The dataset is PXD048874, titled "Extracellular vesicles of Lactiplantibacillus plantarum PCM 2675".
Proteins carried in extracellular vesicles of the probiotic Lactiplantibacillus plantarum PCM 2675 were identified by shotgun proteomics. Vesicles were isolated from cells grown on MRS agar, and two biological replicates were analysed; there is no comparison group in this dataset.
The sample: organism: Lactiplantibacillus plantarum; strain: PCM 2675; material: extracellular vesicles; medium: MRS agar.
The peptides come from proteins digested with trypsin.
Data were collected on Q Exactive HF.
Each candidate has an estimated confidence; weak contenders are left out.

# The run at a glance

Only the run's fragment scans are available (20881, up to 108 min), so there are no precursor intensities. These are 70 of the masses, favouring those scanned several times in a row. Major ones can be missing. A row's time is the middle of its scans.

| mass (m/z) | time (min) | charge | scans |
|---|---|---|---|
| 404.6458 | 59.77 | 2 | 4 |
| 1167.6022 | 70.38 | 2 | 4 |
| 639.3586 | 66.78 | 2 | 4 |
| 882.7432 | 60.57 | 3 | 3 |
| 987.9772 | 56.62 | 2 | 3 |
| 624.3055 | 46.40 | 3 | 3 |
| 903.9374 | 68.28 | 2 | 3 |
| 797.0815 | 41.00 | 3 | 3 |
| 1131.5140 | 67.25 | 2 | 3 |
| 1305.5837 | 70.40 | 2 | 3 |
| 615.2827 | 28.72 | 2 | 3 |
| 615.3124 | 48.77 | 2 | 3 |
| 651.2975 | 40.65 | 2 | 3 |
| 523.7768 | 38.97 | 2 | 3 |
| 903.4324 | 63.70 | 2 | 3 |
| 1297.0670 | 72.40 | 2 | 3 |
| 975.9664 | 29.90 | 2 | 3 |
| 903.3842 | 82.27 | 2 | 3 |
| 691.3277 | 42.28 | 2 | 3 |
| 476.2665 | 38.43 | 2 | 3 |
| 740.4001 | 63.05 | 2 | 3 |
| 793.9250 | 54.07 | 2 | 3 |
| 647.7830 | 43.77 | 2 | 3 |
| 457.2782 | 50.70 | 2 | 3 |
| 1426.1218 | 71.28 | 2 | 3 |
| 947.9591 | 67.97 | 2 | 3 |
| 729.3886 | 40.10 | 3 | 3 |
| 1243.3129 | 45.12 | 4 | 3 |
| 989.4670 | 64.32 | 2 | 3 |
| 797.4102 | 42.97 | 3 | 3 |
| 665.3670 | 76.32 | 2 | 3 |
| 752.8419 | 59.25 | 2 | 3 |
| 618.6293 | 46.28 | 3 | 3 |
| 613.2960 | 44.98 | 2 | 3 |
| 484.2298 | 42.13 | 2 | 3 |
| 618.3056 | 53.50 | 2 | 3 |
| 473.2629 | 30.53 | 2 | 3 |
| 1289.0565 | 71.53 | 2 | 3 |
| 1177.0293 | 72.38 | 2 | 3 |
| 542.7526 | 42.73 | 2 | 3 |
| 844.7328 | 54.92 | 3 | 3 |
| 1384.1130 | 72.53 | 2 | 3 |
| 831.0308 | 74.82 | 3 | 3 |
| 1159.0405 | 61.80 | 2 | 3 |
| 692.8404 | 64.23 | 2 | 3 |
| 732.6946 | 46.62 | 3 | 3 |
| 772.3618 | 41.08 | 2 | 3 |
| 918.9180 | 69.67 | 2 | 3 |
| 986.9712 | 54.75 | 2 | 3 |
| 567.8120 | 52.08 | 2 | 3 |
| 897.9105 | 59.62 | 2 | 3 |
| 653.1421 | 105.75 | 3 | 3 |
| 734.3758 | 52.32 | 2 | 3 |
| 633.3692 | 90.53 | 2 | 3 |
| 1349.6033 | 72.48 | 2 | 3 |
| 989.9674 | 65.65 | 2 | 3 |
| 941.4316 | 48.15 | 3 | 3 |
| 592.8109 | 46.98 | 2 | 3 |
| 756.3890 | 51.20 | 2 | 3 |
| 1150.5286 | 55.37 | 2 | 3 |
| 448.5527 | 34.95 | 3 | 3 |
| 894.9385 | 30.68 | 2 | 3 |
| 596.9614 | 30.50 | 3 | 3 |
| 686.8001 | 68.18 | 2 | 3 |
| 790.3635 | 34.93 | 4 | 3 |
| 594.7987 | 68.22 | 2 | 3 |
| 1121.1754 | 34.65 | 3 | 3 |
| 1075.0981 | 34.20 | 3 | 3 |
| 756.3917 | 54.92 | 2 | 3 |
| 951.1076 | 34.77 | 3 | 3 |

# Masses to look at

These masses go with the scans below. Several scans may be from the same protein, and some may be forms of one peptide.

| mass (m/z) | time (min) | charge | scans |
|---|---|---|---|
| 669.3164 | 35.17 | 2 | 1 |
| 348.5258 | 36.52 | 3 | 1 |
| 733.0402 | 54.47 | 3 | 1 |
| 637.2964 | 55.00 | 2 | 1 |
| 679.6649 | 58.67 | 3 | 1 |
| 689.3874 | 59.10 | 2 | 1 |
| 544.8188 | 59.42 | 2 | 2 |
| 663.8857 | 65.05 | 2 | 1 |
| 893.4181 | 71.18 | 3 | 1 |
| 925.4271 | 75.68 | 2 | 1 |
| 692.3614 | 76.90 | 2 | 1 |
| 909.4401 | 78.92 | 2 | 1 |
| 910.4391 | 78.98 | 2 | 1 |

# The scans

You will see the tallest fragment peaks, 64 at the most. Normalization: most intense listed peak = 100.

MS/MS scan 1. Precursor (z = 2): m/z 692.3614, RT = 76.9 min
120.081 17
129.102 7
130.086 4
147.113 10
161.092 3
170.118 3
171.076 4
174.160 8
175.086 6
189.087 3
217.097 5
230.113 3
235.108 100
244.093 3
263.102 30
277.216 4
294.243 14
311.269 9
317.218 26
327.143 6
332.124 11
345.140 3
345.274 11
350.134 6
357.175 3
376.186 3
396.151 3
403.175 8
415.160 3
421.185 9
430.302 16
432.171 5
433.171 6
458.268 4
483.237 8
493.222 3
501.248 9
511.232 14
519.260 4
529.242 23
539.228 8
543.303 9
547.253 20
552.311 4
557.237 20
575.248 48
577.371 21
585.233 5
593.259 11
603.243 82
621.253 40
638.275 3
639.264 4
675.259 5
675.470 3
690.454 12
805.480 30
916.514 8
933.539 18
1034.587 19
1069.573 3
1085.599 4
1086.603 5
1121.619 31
Ions assigned: 147.113 y1 +K; 317.218 y3 +GL; 430.302 y4 +I; 577.371 y5 +F; 690.454 y6 +I; 805.480 y7 +D; 933.539 y8 +Q; 1034.587 y9 +T; 1121.619 y10 +S; 263.102 b2 +DF; 350.134 b3 +S; 129.102 y1-H2O; 130.086 y1-NH3; 916.514 y8-NH3; 458.268 y8-H2O^2; 552.311 y10-H2O^2; 332.124 b3-H2O; 433.171 b4-H2O; 235.108 a2; 161.092 internal ST-CO; 171.076 internal ST-H2O; 189.087 internal ST; 230.113 internal TQ; 244.093 internal QD; 345.140 internal TQD; 357.175 internal QDI; 376.186 internal DIF; 432.171 internal STQD; 120.081 immonium F
Call: DFSTQDIFIGLK - 99%
Source protein: DNA starvation/stationary phase protection protein (C6Y08_01595, A0A241RTI6, Lactiplantibacillus pentosus)

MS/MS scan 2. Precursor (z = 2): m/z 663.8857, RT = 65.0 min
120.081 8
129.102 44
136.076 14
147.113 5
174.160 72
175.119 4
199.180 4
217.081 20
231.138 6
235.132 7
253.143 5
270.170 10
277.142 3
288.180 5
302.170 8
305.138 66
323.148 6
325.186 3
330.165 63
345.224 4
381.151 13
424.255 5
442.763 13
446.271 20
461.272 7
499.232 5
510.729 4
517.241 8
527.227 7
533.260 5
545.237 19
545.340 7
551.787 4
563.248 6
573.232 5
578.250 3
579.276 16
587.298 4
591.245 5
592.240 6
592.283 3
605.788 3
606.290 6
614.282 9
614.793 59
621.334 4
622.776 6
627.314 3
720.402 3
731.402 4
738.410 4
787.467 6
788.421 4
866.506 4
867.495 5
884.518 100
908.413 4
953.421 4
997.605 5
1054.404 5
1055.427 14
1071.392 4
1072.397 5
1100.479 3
Ions assigned: 147.113 y1 +K; 461.272 y4 +NTV; 787.467 y7 +NLV; 884.518 y8 +P; 442.763 y8^2; 997.605 y9 +I; 217.081 b2 +TD; 330.165 b3 +L; 129.102 y1-H2O; 867.495 y8-NH3; 302.170 a3; 325.186 internal IPN; 424.255 internal PNLV
Call: TDLIPNLVNTVK - 99%
Source protein: LemA family protein (C6Y08_00265, A0A2K9IAK6, Lactiplantibacillus pentosus)

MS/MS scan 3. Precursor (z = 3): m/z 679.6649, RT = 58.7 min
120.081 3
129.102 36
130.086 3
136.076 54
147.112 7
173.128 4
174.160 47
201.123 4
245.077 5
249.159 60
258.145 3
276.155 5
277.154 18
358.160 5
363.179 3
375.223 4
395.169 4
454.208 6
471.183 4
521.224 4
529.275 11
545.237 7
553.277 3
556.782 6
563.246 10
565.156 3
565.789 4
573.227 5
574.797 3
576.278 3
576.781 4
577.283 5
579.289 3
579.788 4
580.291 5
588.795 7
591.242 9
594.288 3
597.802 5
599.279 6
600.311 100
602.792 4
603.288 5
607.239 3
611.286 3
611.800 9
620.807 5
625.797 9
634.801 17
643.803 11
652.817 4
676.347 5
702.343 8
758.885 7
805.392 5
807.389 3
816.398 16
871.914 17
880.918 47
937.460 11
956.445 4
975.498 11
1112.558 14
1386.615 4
Ions assigned: 147.112 y1 +K; 276.155 y2 +E; 375.223 y3 +V; 577.283 y5 +SD; 676.347 y6 +V; 805.392 y7 +E; 975.498 y9 +GI; 1112.558 y10 +H; 556.782 y10^2; 620.807 y11^2 +Q; 702.343 y12^2 +Y; 758.885 y13^2 +L; 816.398 y14^2 +D; 880.918 y15^2 +E; 937.460 y16^2 +L; 277.154 b2 +YL; 521.224 b4 +ED; 129.102 y1-H2O; 130.086 y1-NH3; 258.145 y2-H2O; 611.800 y11-H2O^2; 807.389 y14-H2O^2; 871.914 y15-H2O^2; 249.159 a2; 245.077 internal ED; 358.160 internal LED; 136.076 immonium Y
Call: YLEDLYQHGIEVSDVEK - 99%
Source protein: DNA starvation/stationary phase protection protein (C6Y08_01595, A0A241RTI6, Lactiplantibacillus pentosus)

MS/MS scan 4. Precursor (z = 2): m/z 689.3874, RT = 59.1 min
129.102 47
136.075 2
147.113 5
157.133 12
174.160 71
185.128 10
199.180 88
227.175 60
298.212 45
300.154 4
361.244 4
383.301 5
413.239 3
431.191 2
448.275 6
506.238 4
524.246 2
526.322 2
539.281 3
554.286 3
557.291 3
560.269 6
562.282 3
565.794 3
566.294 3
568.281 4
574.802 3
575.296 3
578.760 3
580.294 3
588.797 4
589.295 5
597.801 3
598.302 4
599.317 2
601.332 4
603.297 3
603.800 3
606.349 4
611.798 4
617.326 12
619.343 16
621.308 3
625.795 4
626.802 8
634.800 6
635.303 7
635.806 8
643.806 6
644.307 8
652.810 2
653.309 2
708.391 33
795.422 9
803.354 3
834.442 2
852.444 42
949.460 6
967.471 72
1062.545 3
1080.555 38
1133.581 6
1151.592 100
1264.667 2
Ions assigned: 147.113 y1 +K; 361.244 y3 +TL; 448.275 y4 +S; 708.391 y6 +PY; 795.422 y7 +S; 852.444 y8 +G; 967.471 y9 +D; 1080.555 y10 +L; 1151.592 y11 +A; 1264.667 y12 +I; 227.175 b2 +LI; 298.212 b3 +A; 526.322 b5 +LD; 129.102 y1-H2O; 949.460 y9-H2O; 1062.545 y10-H2O; 1133.581 y11-H2O; 199.180 a2; 157.133 internal IA-CO; 185.128 internal IA; 300.154 internal ALD; 413.239 internal IALD; 562.282 internal PYSTL; 136.075 immonium Y
Call: LIALDGSPYSTLK - 99%
Source protein: DNA starvation/stationary phase protection protein (C6Y08_01595, A0A241RTI6, Lactiplantibacillus pentosus)

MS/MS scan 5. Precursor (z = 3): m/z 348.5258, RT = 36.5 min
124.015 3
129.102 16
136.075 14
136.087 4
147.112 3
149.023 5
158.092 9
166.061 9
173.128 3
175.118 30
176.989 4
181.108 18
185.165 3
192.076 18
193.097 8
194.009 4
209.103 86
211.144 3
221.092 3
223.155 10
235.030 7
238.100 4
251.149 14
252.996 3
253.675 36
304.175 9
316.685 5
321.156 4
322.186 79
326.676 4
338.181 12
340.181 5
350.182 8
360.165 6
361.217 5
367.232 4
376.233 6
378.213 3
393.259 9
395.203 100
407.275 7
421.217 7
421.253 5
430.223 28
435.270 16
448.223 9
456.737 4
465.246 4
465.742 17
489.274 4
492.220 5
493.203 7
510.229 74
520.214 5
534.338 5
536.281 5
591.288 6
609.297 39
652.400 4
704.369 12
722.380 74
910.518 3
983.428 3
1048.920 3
Ions assigned: 175.118 y1 +R; 338.181 y2 +Y; 395.203 y3 +G; 510.229 y4 +D; 609.297 y5 +V; 722.380 y6 +L; 430.223 y7^2 +H; 465.742 y8^2 +A; 322.186 b3 +LAH; 435.270 b4 +L; 534.338 b5 +V; 158.092 y1-NH3; 321.156 y2-NH3; 492.220 y4-H2O; 493.203 y4-NH3; 591.288 y5-H2O; 704.369 y6-H2O; 421.217 y7-H2O^2; 456.737 y8-H2O^2; 304.175 b3-H2O; 407.275 a4; 181.108 internal AH-CO; 193.097 internal GY-CO; 209.103 internal AH; 221.092 internal GY; 223.155 internal HL-CO; 251.149 internal HL; 421.253 internal AHLV; 465.246 internal HLVD; 136.075 immonium Y
Call: LAHLVDGYR - 99%
Source protein: DNA starvation/stationary phase protection protein (C6Y08_01595, A0A241RTI6, Lactiplantibacillus pentosus)

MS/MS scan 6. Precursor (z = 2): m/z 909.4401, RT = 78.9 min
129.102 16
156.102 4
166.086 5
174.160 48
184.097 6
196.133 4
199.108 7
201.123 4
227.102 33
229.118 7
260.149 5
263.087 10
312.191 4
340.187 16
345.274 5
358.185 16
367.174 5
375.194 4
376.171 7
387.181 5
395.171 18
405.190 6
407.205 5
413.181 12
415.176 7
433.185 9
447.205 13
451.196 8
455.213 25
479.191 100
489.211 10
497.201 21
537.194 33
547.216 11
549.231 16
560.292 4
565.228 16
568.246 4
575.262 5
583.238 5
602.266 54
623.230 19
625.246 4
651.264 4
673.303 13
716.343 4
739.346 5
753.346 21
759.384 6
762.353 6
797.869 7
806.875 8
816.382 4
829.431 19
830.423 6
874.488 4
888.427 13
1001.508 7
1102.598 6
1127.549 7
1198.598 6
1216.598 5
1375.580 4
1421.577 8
Ions assigned: 263.087 y2 +DE; 376.171 y3 +I; 602.266 y5 +PE; 673.303 y6 +A; 447.205 b3 +IWM[+15.9949]; 560.292 b4 +I; 759.384 b6 +QA; 888.427 b7 +E; 1001.508 b8 +L; 1216.598 b11 +GSA; 1127.549 b10-H2O; 1198.598 b11-H2O
Call: IWM[+15.9949]IQAELGSAPEIDE - 90%
Source protein: DNA starvation/stationary phase protection protein (C6Y08_01595, A0A241RTI6, Lactiplantibacillus pentosus)

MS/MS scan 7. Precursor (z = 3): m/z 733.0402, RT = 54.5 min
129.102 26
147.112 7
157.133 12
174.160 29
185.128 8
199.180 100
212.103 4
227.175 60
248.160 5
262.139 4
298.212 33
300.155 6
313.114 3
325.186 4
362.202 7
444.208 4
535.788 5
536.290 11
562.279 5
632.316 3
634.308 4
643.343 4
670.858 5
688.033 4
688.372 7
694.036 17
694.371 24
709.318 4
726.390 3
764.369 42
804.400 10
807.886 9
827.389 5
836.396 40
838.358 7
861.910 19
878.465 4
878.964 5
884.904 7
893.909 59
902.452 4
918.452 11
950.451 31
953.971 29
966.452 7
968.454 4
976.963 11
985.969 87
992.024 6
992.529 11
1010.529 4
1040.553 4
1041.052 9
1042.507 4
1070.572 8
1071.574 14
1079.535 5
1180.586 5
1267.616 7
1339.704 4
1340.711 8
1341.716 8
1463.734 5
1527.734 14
Against scan 4, this peptide measures about 819.34 Da heavier. Shared peaks include scan 4's b2, b3 and y1. Shifted by that mass: that scan's y3 to 1180.586 (y10 here), y4 to 1267.616 (y11 here), y6 to 1527.734 (y13 here).
Ions assigned: 147.112 y1 +K; 248.160 y2 +T; 362.202 y3 +N; 562.279 y5 +AE; 709.318 y6 +M[+15.9949]; 838.358 y7 +E; 966.452 y8 +K; 1079.535 y9 +L; 1180.586 y10 +T; 1267.616 y11 +S; 634.308 y11^2; 1527.734 y13 +PY; 764.369 y13^2; 807.886 y14^2 +S; 836.396 y15^2 +G; 893.909 y16^2 +D; 950.451 y17^2 +L; 985.969 y18^2 +A; 1042.507 y19^2 +I; 227.175 b2 +LI; 298.212 b3 +A; 918.452 b17^2; 129.102 y1-H2O; 902.452 y8-CH4SO; 1463.734 y13-CH4SO; 804.400 y15-CH4SO^2; 827.389 y15-H2O^2; 861.910 y16-CH4SO^2; 884.904 y16-H2O^2; 953.971 y18-CH4SO^2; 976.963 y18-H2O^2; 199.180 a2; 157.133 internal IA-CO; 185.128 internal IA; 300.155 internal ALD
Call: LIALDGSPYSTLKEM[+15.9949]AENTK - 99%
Source protein: DNA starvation/stationary phase protection protein (C6Y08_01595, A0A241RTI6, Lactiplantibacillus pentosus)

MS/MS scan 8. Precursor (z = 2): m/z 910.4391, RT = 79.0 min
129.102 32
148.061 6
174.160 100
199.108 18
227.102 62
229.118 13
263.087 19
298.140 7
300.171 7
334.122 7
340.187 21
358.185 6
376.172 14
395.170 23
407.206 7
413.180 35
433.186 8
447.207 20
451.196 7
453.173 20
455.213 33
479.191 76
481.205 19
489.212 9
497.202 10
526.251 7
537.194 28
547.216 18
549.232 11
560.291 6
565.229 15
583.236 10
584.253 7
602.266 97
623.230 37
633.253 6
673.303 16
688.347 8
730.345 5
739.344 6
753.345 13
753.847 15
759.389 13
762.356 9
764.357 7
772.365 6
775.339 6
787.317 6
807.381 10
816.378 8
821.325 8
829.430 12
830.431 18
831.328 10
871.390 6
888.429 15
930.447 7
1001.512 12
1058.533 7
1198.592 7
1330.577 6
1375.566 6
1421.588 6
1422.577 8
Ions assigned: 148.061 y1 +E; 263.087 y2 +D; 376.172 y3 +I; 602.266 y5 +PE; 673.303 y6 +A; 930.447 y9 +LGS; 300.171 b2 +IW; 447.207 b3 +M[+15.9949]; 560.291 b4 +I; 688.347 b5 +Q; 759.389 b6 +A; 888.429 b7 +E; 1001.512 b8 +L; 1058.533 b9 +G; 584.253 y5-H2O; 1198.592 b11-H2O; 298.140 internal APE; 340.187 internal PEI; 455.213 internal PEID
Call: IWM[+15.9949]IQAELGSAPEIDE isolated at M+2 - 98%
Source protein: DNA starvation/stationary phase protection protein (C6Y08_01595, A0A241RTI6, Lactiplantibacillus pentosus)

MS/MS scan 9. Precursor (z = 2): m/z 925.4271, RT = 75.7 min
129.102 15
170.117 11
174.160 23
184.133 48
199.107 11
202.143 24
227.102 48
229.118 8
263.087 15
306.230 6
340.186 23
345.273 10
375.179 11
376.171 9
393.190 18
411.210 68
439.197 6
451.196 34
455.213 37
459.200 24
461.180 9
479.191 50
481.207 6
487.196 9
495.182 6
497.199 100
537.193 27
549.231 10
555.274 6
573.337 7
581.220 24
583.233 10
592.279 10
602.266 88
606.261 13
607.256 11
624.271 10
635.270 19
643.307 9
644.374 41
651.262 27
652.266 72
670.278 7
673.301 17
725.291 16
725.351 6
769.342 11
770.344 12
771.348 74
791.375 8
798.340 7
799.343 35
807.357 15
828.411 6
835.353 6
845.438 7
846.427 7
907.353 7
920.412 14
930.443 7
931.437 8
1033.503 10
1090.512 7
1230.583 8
Relative to scan 6, this peptide measures about 31.97 Da heavier. Shared peaks include that scan's y2, y3, y5 and y6. Moved by the same mass: scan 6's b3 to 479.191, b4 to 592.279, b6 to 791.375, b7 to 920.412, b8 to 1033.503.
Ions assigned: 263.087 y2 +DE; 376.171 y3 +I; 602.266 y5 +PE; 673.301 y6 +A; 930.443 y9 +LGS; 479.191 b3 +IW[+31.9898]M[+15.9949]; 592.279 b4 +I; 791.375 b6 +QA; 920.412 b7 +E; 1033.503 b8 +L; 1090.512 b9 +G; 487.196 y4-H2O; 799.343 y8-H2O; 461.180 b3-H2O; 1230.583 b11-H2O; 451.196 a3; 340.186 internal PEI; 455.213 internal PEID; 607.256 internal W[+31.9898]M[+15.9949]IQ
Call: IW[+31.9898]M[+15.9949]IQAELGSAPEIDE - 90%
Source protein: DNA starvation/stationary phase protection protein (C6Y08_01595, A0A241RTI6, Lactiplantibacillus pentosus)

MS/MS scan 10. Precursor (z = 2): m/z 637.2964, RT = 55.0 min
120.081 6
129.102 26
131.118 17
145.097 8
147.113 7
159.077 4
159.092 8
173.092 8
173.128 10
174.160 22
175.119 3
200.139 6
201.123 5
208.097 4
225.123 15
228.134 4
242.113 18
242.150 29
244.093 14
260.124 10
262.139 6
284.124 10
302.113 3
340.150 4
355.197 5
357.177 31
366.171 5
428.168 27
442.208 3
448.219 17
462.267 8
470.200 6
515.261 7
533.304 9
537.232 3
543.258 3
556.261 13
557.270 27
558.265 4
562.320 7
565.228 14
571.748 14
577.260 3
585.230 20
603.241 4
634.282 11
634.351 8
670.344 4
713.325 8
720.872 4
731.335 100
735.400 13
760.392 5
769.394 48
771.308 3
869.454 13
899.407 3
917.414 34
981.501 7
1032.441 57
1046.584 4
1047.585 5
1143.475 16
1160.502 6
Ions assigned: 147.113 y1 +K; 262.139 y2 +D; 448.219 y3 +W; 577.260 y4 +E; 634.282 y5 +G; 731.335 y6 +P; 366.171 y6^2; 917.414 y7 +W; 1032.441 y8 +D; 1160.502 y9 +Q; 242.150 b2 +IQ; 357.177 b3 +D; 543.258 b4 +W; 129.102 y1-H2O; 713.325 y6-H2O; 899.407 y7-H2O; 1143.475 y9-NH3; 571.748 y9-H2O^2; 225.123 b2-NH3; 340.150 b3-NH3; 515.261 a4; 244.093 internal QD; 284.124 internal PGE; 302.113 internal DW; 470.200 internal WPGE; 585.230 internal PGEWD; 159.092 immonium W
Call: IQDWPGEWDK - 99%
Source protein: DNA starvation/stationary phase protection protein (C6Y08_01595, A0A241RTI6, Lactiplantibacillus pentosus)

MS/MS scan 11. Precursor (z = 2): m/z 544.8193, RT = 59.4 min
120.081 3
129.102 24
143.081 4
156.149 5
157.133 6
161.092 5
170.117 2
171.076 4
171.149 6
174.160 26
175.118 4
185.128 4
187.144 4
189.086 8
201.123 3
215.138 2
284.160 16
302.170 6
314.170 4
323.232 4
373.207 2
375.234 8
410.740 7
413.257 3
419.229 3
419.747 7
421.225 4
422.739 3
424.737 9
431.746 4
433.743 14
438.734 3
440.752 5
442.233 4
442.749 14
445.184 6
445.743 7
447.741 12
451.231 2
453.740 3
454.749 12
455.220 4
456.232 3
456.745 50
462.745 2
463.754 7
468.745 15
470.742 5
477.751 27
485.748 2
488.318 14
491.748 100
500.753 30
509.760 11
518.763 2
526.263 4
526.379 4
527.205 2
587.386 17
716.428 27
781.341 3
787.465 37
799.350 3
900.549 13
Ions assigned: 175.118 y1 +R; 375.234 y3 +SL; 488.318 y4 +I; 587.386 y5 +V; 716.428 y6 +E; 787.465 y7 +A; 900.549 y8 +L; 189.086 b2 +ST; 302.170 b3 +L; 373.207 b4 +A; 171.076 b2-H2O; 284.160 b3-H2O; 161.092 a2; 314.170 internal LAE
Call: STLAEVISLR - 99%
Source protein: LemA family protein (C6Y08_00265, A0A2K9IAK6, Lactiplantibacillus pentosus)

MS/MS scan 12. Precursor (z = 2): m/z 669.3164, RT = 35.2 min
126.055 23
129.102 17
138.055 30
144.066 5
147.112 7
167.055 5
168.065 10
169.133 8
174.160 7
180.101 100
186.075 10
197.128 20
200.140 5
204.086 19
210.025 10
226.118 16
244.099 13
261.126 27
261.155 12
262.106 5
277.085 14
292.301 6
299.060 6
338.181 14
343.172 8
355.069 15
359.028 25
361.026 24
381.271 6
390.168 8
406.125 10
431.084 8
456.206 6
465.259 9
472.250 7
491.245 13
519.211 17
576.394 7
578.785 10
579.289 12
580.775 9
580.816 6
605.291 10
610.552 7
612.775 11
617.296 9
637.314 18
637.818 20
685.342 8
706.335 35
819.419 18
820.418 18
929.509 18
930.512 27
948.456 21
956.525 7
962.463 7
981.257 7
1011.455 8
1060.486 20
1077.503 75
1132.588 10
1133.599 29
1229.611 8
Ions assigned: 147.112 y1 +K; 261.155 y2 +N; 491.245 y4 +TE; 605.291 y5 +N; 706.335 y6 +T; 819.419 y7 +L; 948.456 y8 +E; 1077.503 y9 +E; 612.775 y10^2 +M[+15.9949]; 261.126 b2 +LM[+15.9949]; 390.168 b3 +E; 519.211 b4 +E; 129.102 y1-H2O; 580.775 y10-CH4SO^2; 197.128 b2-CH4SO; 637.314 prec-CH4SO^2; 406.125 internal M[+15.9949]EE; 637.818 prec-CH4SO^2 isotope; 820.418 y7 isotope
Call: LM[+15.9949]EELTNTENK - 99%
Source protein: LemA family protein (C6Y08_00265, A0A2K9IAK6, Lactiplantibacillus pentosus)

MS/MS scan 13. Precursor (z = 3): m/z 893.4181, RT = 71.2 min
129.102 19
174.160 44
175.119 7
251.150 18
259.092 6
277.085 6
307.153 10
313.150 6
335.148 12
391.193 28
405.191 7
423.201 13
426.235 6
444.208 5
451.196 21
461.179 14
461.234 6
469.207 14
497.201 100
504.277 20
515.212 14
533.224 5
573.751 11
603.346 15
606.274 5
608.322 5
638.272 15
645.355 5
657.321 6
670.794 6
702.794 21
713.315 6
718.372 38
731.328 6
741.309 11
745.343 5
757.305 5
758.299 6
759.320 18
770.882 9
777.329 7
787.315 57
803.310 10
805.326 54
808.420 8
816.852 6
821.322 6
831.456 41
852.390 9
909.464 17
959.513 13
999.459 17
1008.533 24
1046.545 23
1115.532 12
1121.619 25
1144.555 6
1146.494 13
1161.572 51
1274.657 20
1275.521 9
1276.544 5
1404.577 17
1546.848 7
Ions assigned: 175.119 y1 +R; 391.193 y3 +SE; 504.277 y4 +I; 603.346 y5 +V; 718.372 y6 +D; 831.456 y7 +L; 959.513 y8 +Q; 1046.545 y9 +S; 1161.572 y10 +D; 1274.657 y11 +I; 251.150 b2 +LH; 608.322 b5 +PLM[+15.9949]; 852.390 b7 +DE; 999.459 b8 +F; 1146.494 b9 +M[+15.9949]; 573.751 b9^2; 638.272 b10^2 +E; 1404.577 b11 +E; 702.794 b11^2; 816.852 b13^2 +ID; 1144.555 y10-NH3; 444.208 internal IDSQ
Call: LHPLM[+15.9949]DEFM[+15.9949]EEIDSQLDVISER - 99%
Source protein: DNA starvation/stationary phase protection protein (C6Y08_01595, A0A241RTI6, Lactiplantibacillus pentosus)

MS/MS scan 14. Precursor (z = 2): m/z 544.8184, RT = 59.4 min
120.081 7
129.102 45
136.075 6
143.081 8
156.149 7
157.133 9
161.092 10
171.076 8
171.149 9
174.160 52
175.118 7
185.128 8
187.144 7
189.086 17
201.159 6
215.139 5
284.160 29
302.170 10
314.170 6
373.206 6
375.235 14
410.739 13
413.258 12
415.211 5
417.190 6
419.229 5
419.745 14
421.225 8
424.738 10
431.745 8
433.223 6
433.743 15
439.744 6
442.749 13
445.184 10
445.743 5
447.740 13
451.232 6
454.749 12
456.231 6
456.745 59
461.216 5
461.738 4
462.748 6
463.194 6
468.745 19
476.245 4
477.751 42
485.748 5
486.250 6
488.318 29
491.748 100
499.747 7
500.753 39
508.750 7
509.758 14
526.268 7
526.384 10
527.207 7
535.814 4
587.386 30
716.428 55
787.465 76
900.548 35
Same precursor as scan 11 and at about the same time. The peaks in common include scan 11's b4, y1, y3, y4, y5, y6, y7 and y8.
Ions assigned: 175.118 y1 +R; 375.235 y3 +SL; 488.318 y4 +I; 587.386 y5 +V; 716.428 y6 +E; 787.465 y7 +A; 900.548 y8 +L; 189.086 b2 +ST; 302.170 b3 +L; 373.206 b4 +A; 171.076 b2-H2O; 284.160 b3-H2O; 161.092 a2; 535.814 prec-H2O^2; 314.170 internal LAE
Call: STLAEVISLR - 99%
Source protein: LemA family protein (C6Y08_00265, A0A2K9IAK6, Lactiplantibacillus pentosus)

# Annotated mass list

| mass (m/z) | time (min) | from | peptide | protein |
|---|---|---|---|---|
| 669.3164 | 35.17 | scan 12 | LM[+15.9949]EELTNTENK | LemA family protein (A0A2K9IAK6) |
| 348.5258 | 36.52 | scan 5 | LAHLVDGYR | DNA starvation/stationary phase protection protein (A0A241RTI6) |
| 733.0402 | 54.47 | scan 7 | LIALDGSPYSTLKEM[+15.9949]AENTK | DNA starvation/stationary phase protection protein (A0A241RTI6) |
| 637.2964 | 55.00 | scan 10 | IQDWPGEWDK | DNA starvation/stationary phase protection protein (A0A241RTI6) |
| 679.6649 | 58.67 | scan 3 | YLEDLYQHGIEVSDVEK | DNA starvation/stationary phase protection protein (A0A241RTI6) |
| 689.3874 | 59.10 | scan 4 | LIALDGSPYSTLK | DNA starvation/stationary phase protection protein (A0A241RTI6) |
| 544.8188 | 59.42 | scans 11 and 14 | STLAEVISLR | LemA family protein (A0A2K9IAK6) |
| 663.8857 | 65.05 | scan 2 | TDLIPNLVNTVK | LemA family protein (A0A2K9IAK6) |
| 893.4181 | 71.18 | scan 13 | LHPLM[+15.9949]DEFM[+15.9949]EEIDSQLDVISER | DNA starvation/stationary phase protection protein (A0A241RTI6) |
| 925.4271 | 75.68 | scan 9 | IW[+31.9898]M[+15.9949]IQAELGSAPEIDE | DNA starvation/stationary phase protection protein (A0A241RTI6) |
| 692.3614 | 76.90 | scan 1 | DFSTQDIFIGLK | DNA starvation/stationary phase protection protein (A0A241RTI6) |
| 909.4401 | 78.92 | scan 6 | IWM[+15.9949]IQAELGSAPEIDE | DNA starvation/stationary phase protection protein (A0A241RTI6) |
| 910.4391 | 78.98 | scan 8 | IWM[+15.9949]IQAELGSAPEIDE isolated at M+2 | DNA starvation/stationary phase protection protein (A0A241RTI6) |

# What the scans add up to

- Scans 1, 3, 4, 5, 6, 7, 8, 9, 10 and 13: 8 peptides of DNA starvation/stationary phase protection protein (C6Y08_01595, A0A241RTI6, Lactiplantibacillus pentosus). These scans cover residues 39-90, 96-133 and 140-155 of its 155 residues.
- Scans 2, 11, 12 and 14: 3 peptides of LemA family protein (C6Y08_00265, A0A2K9IAK6, Lactiplantibacillus pentosus). These scans cover residues 46-57, 65-74 and 121-131 of its 186 residues.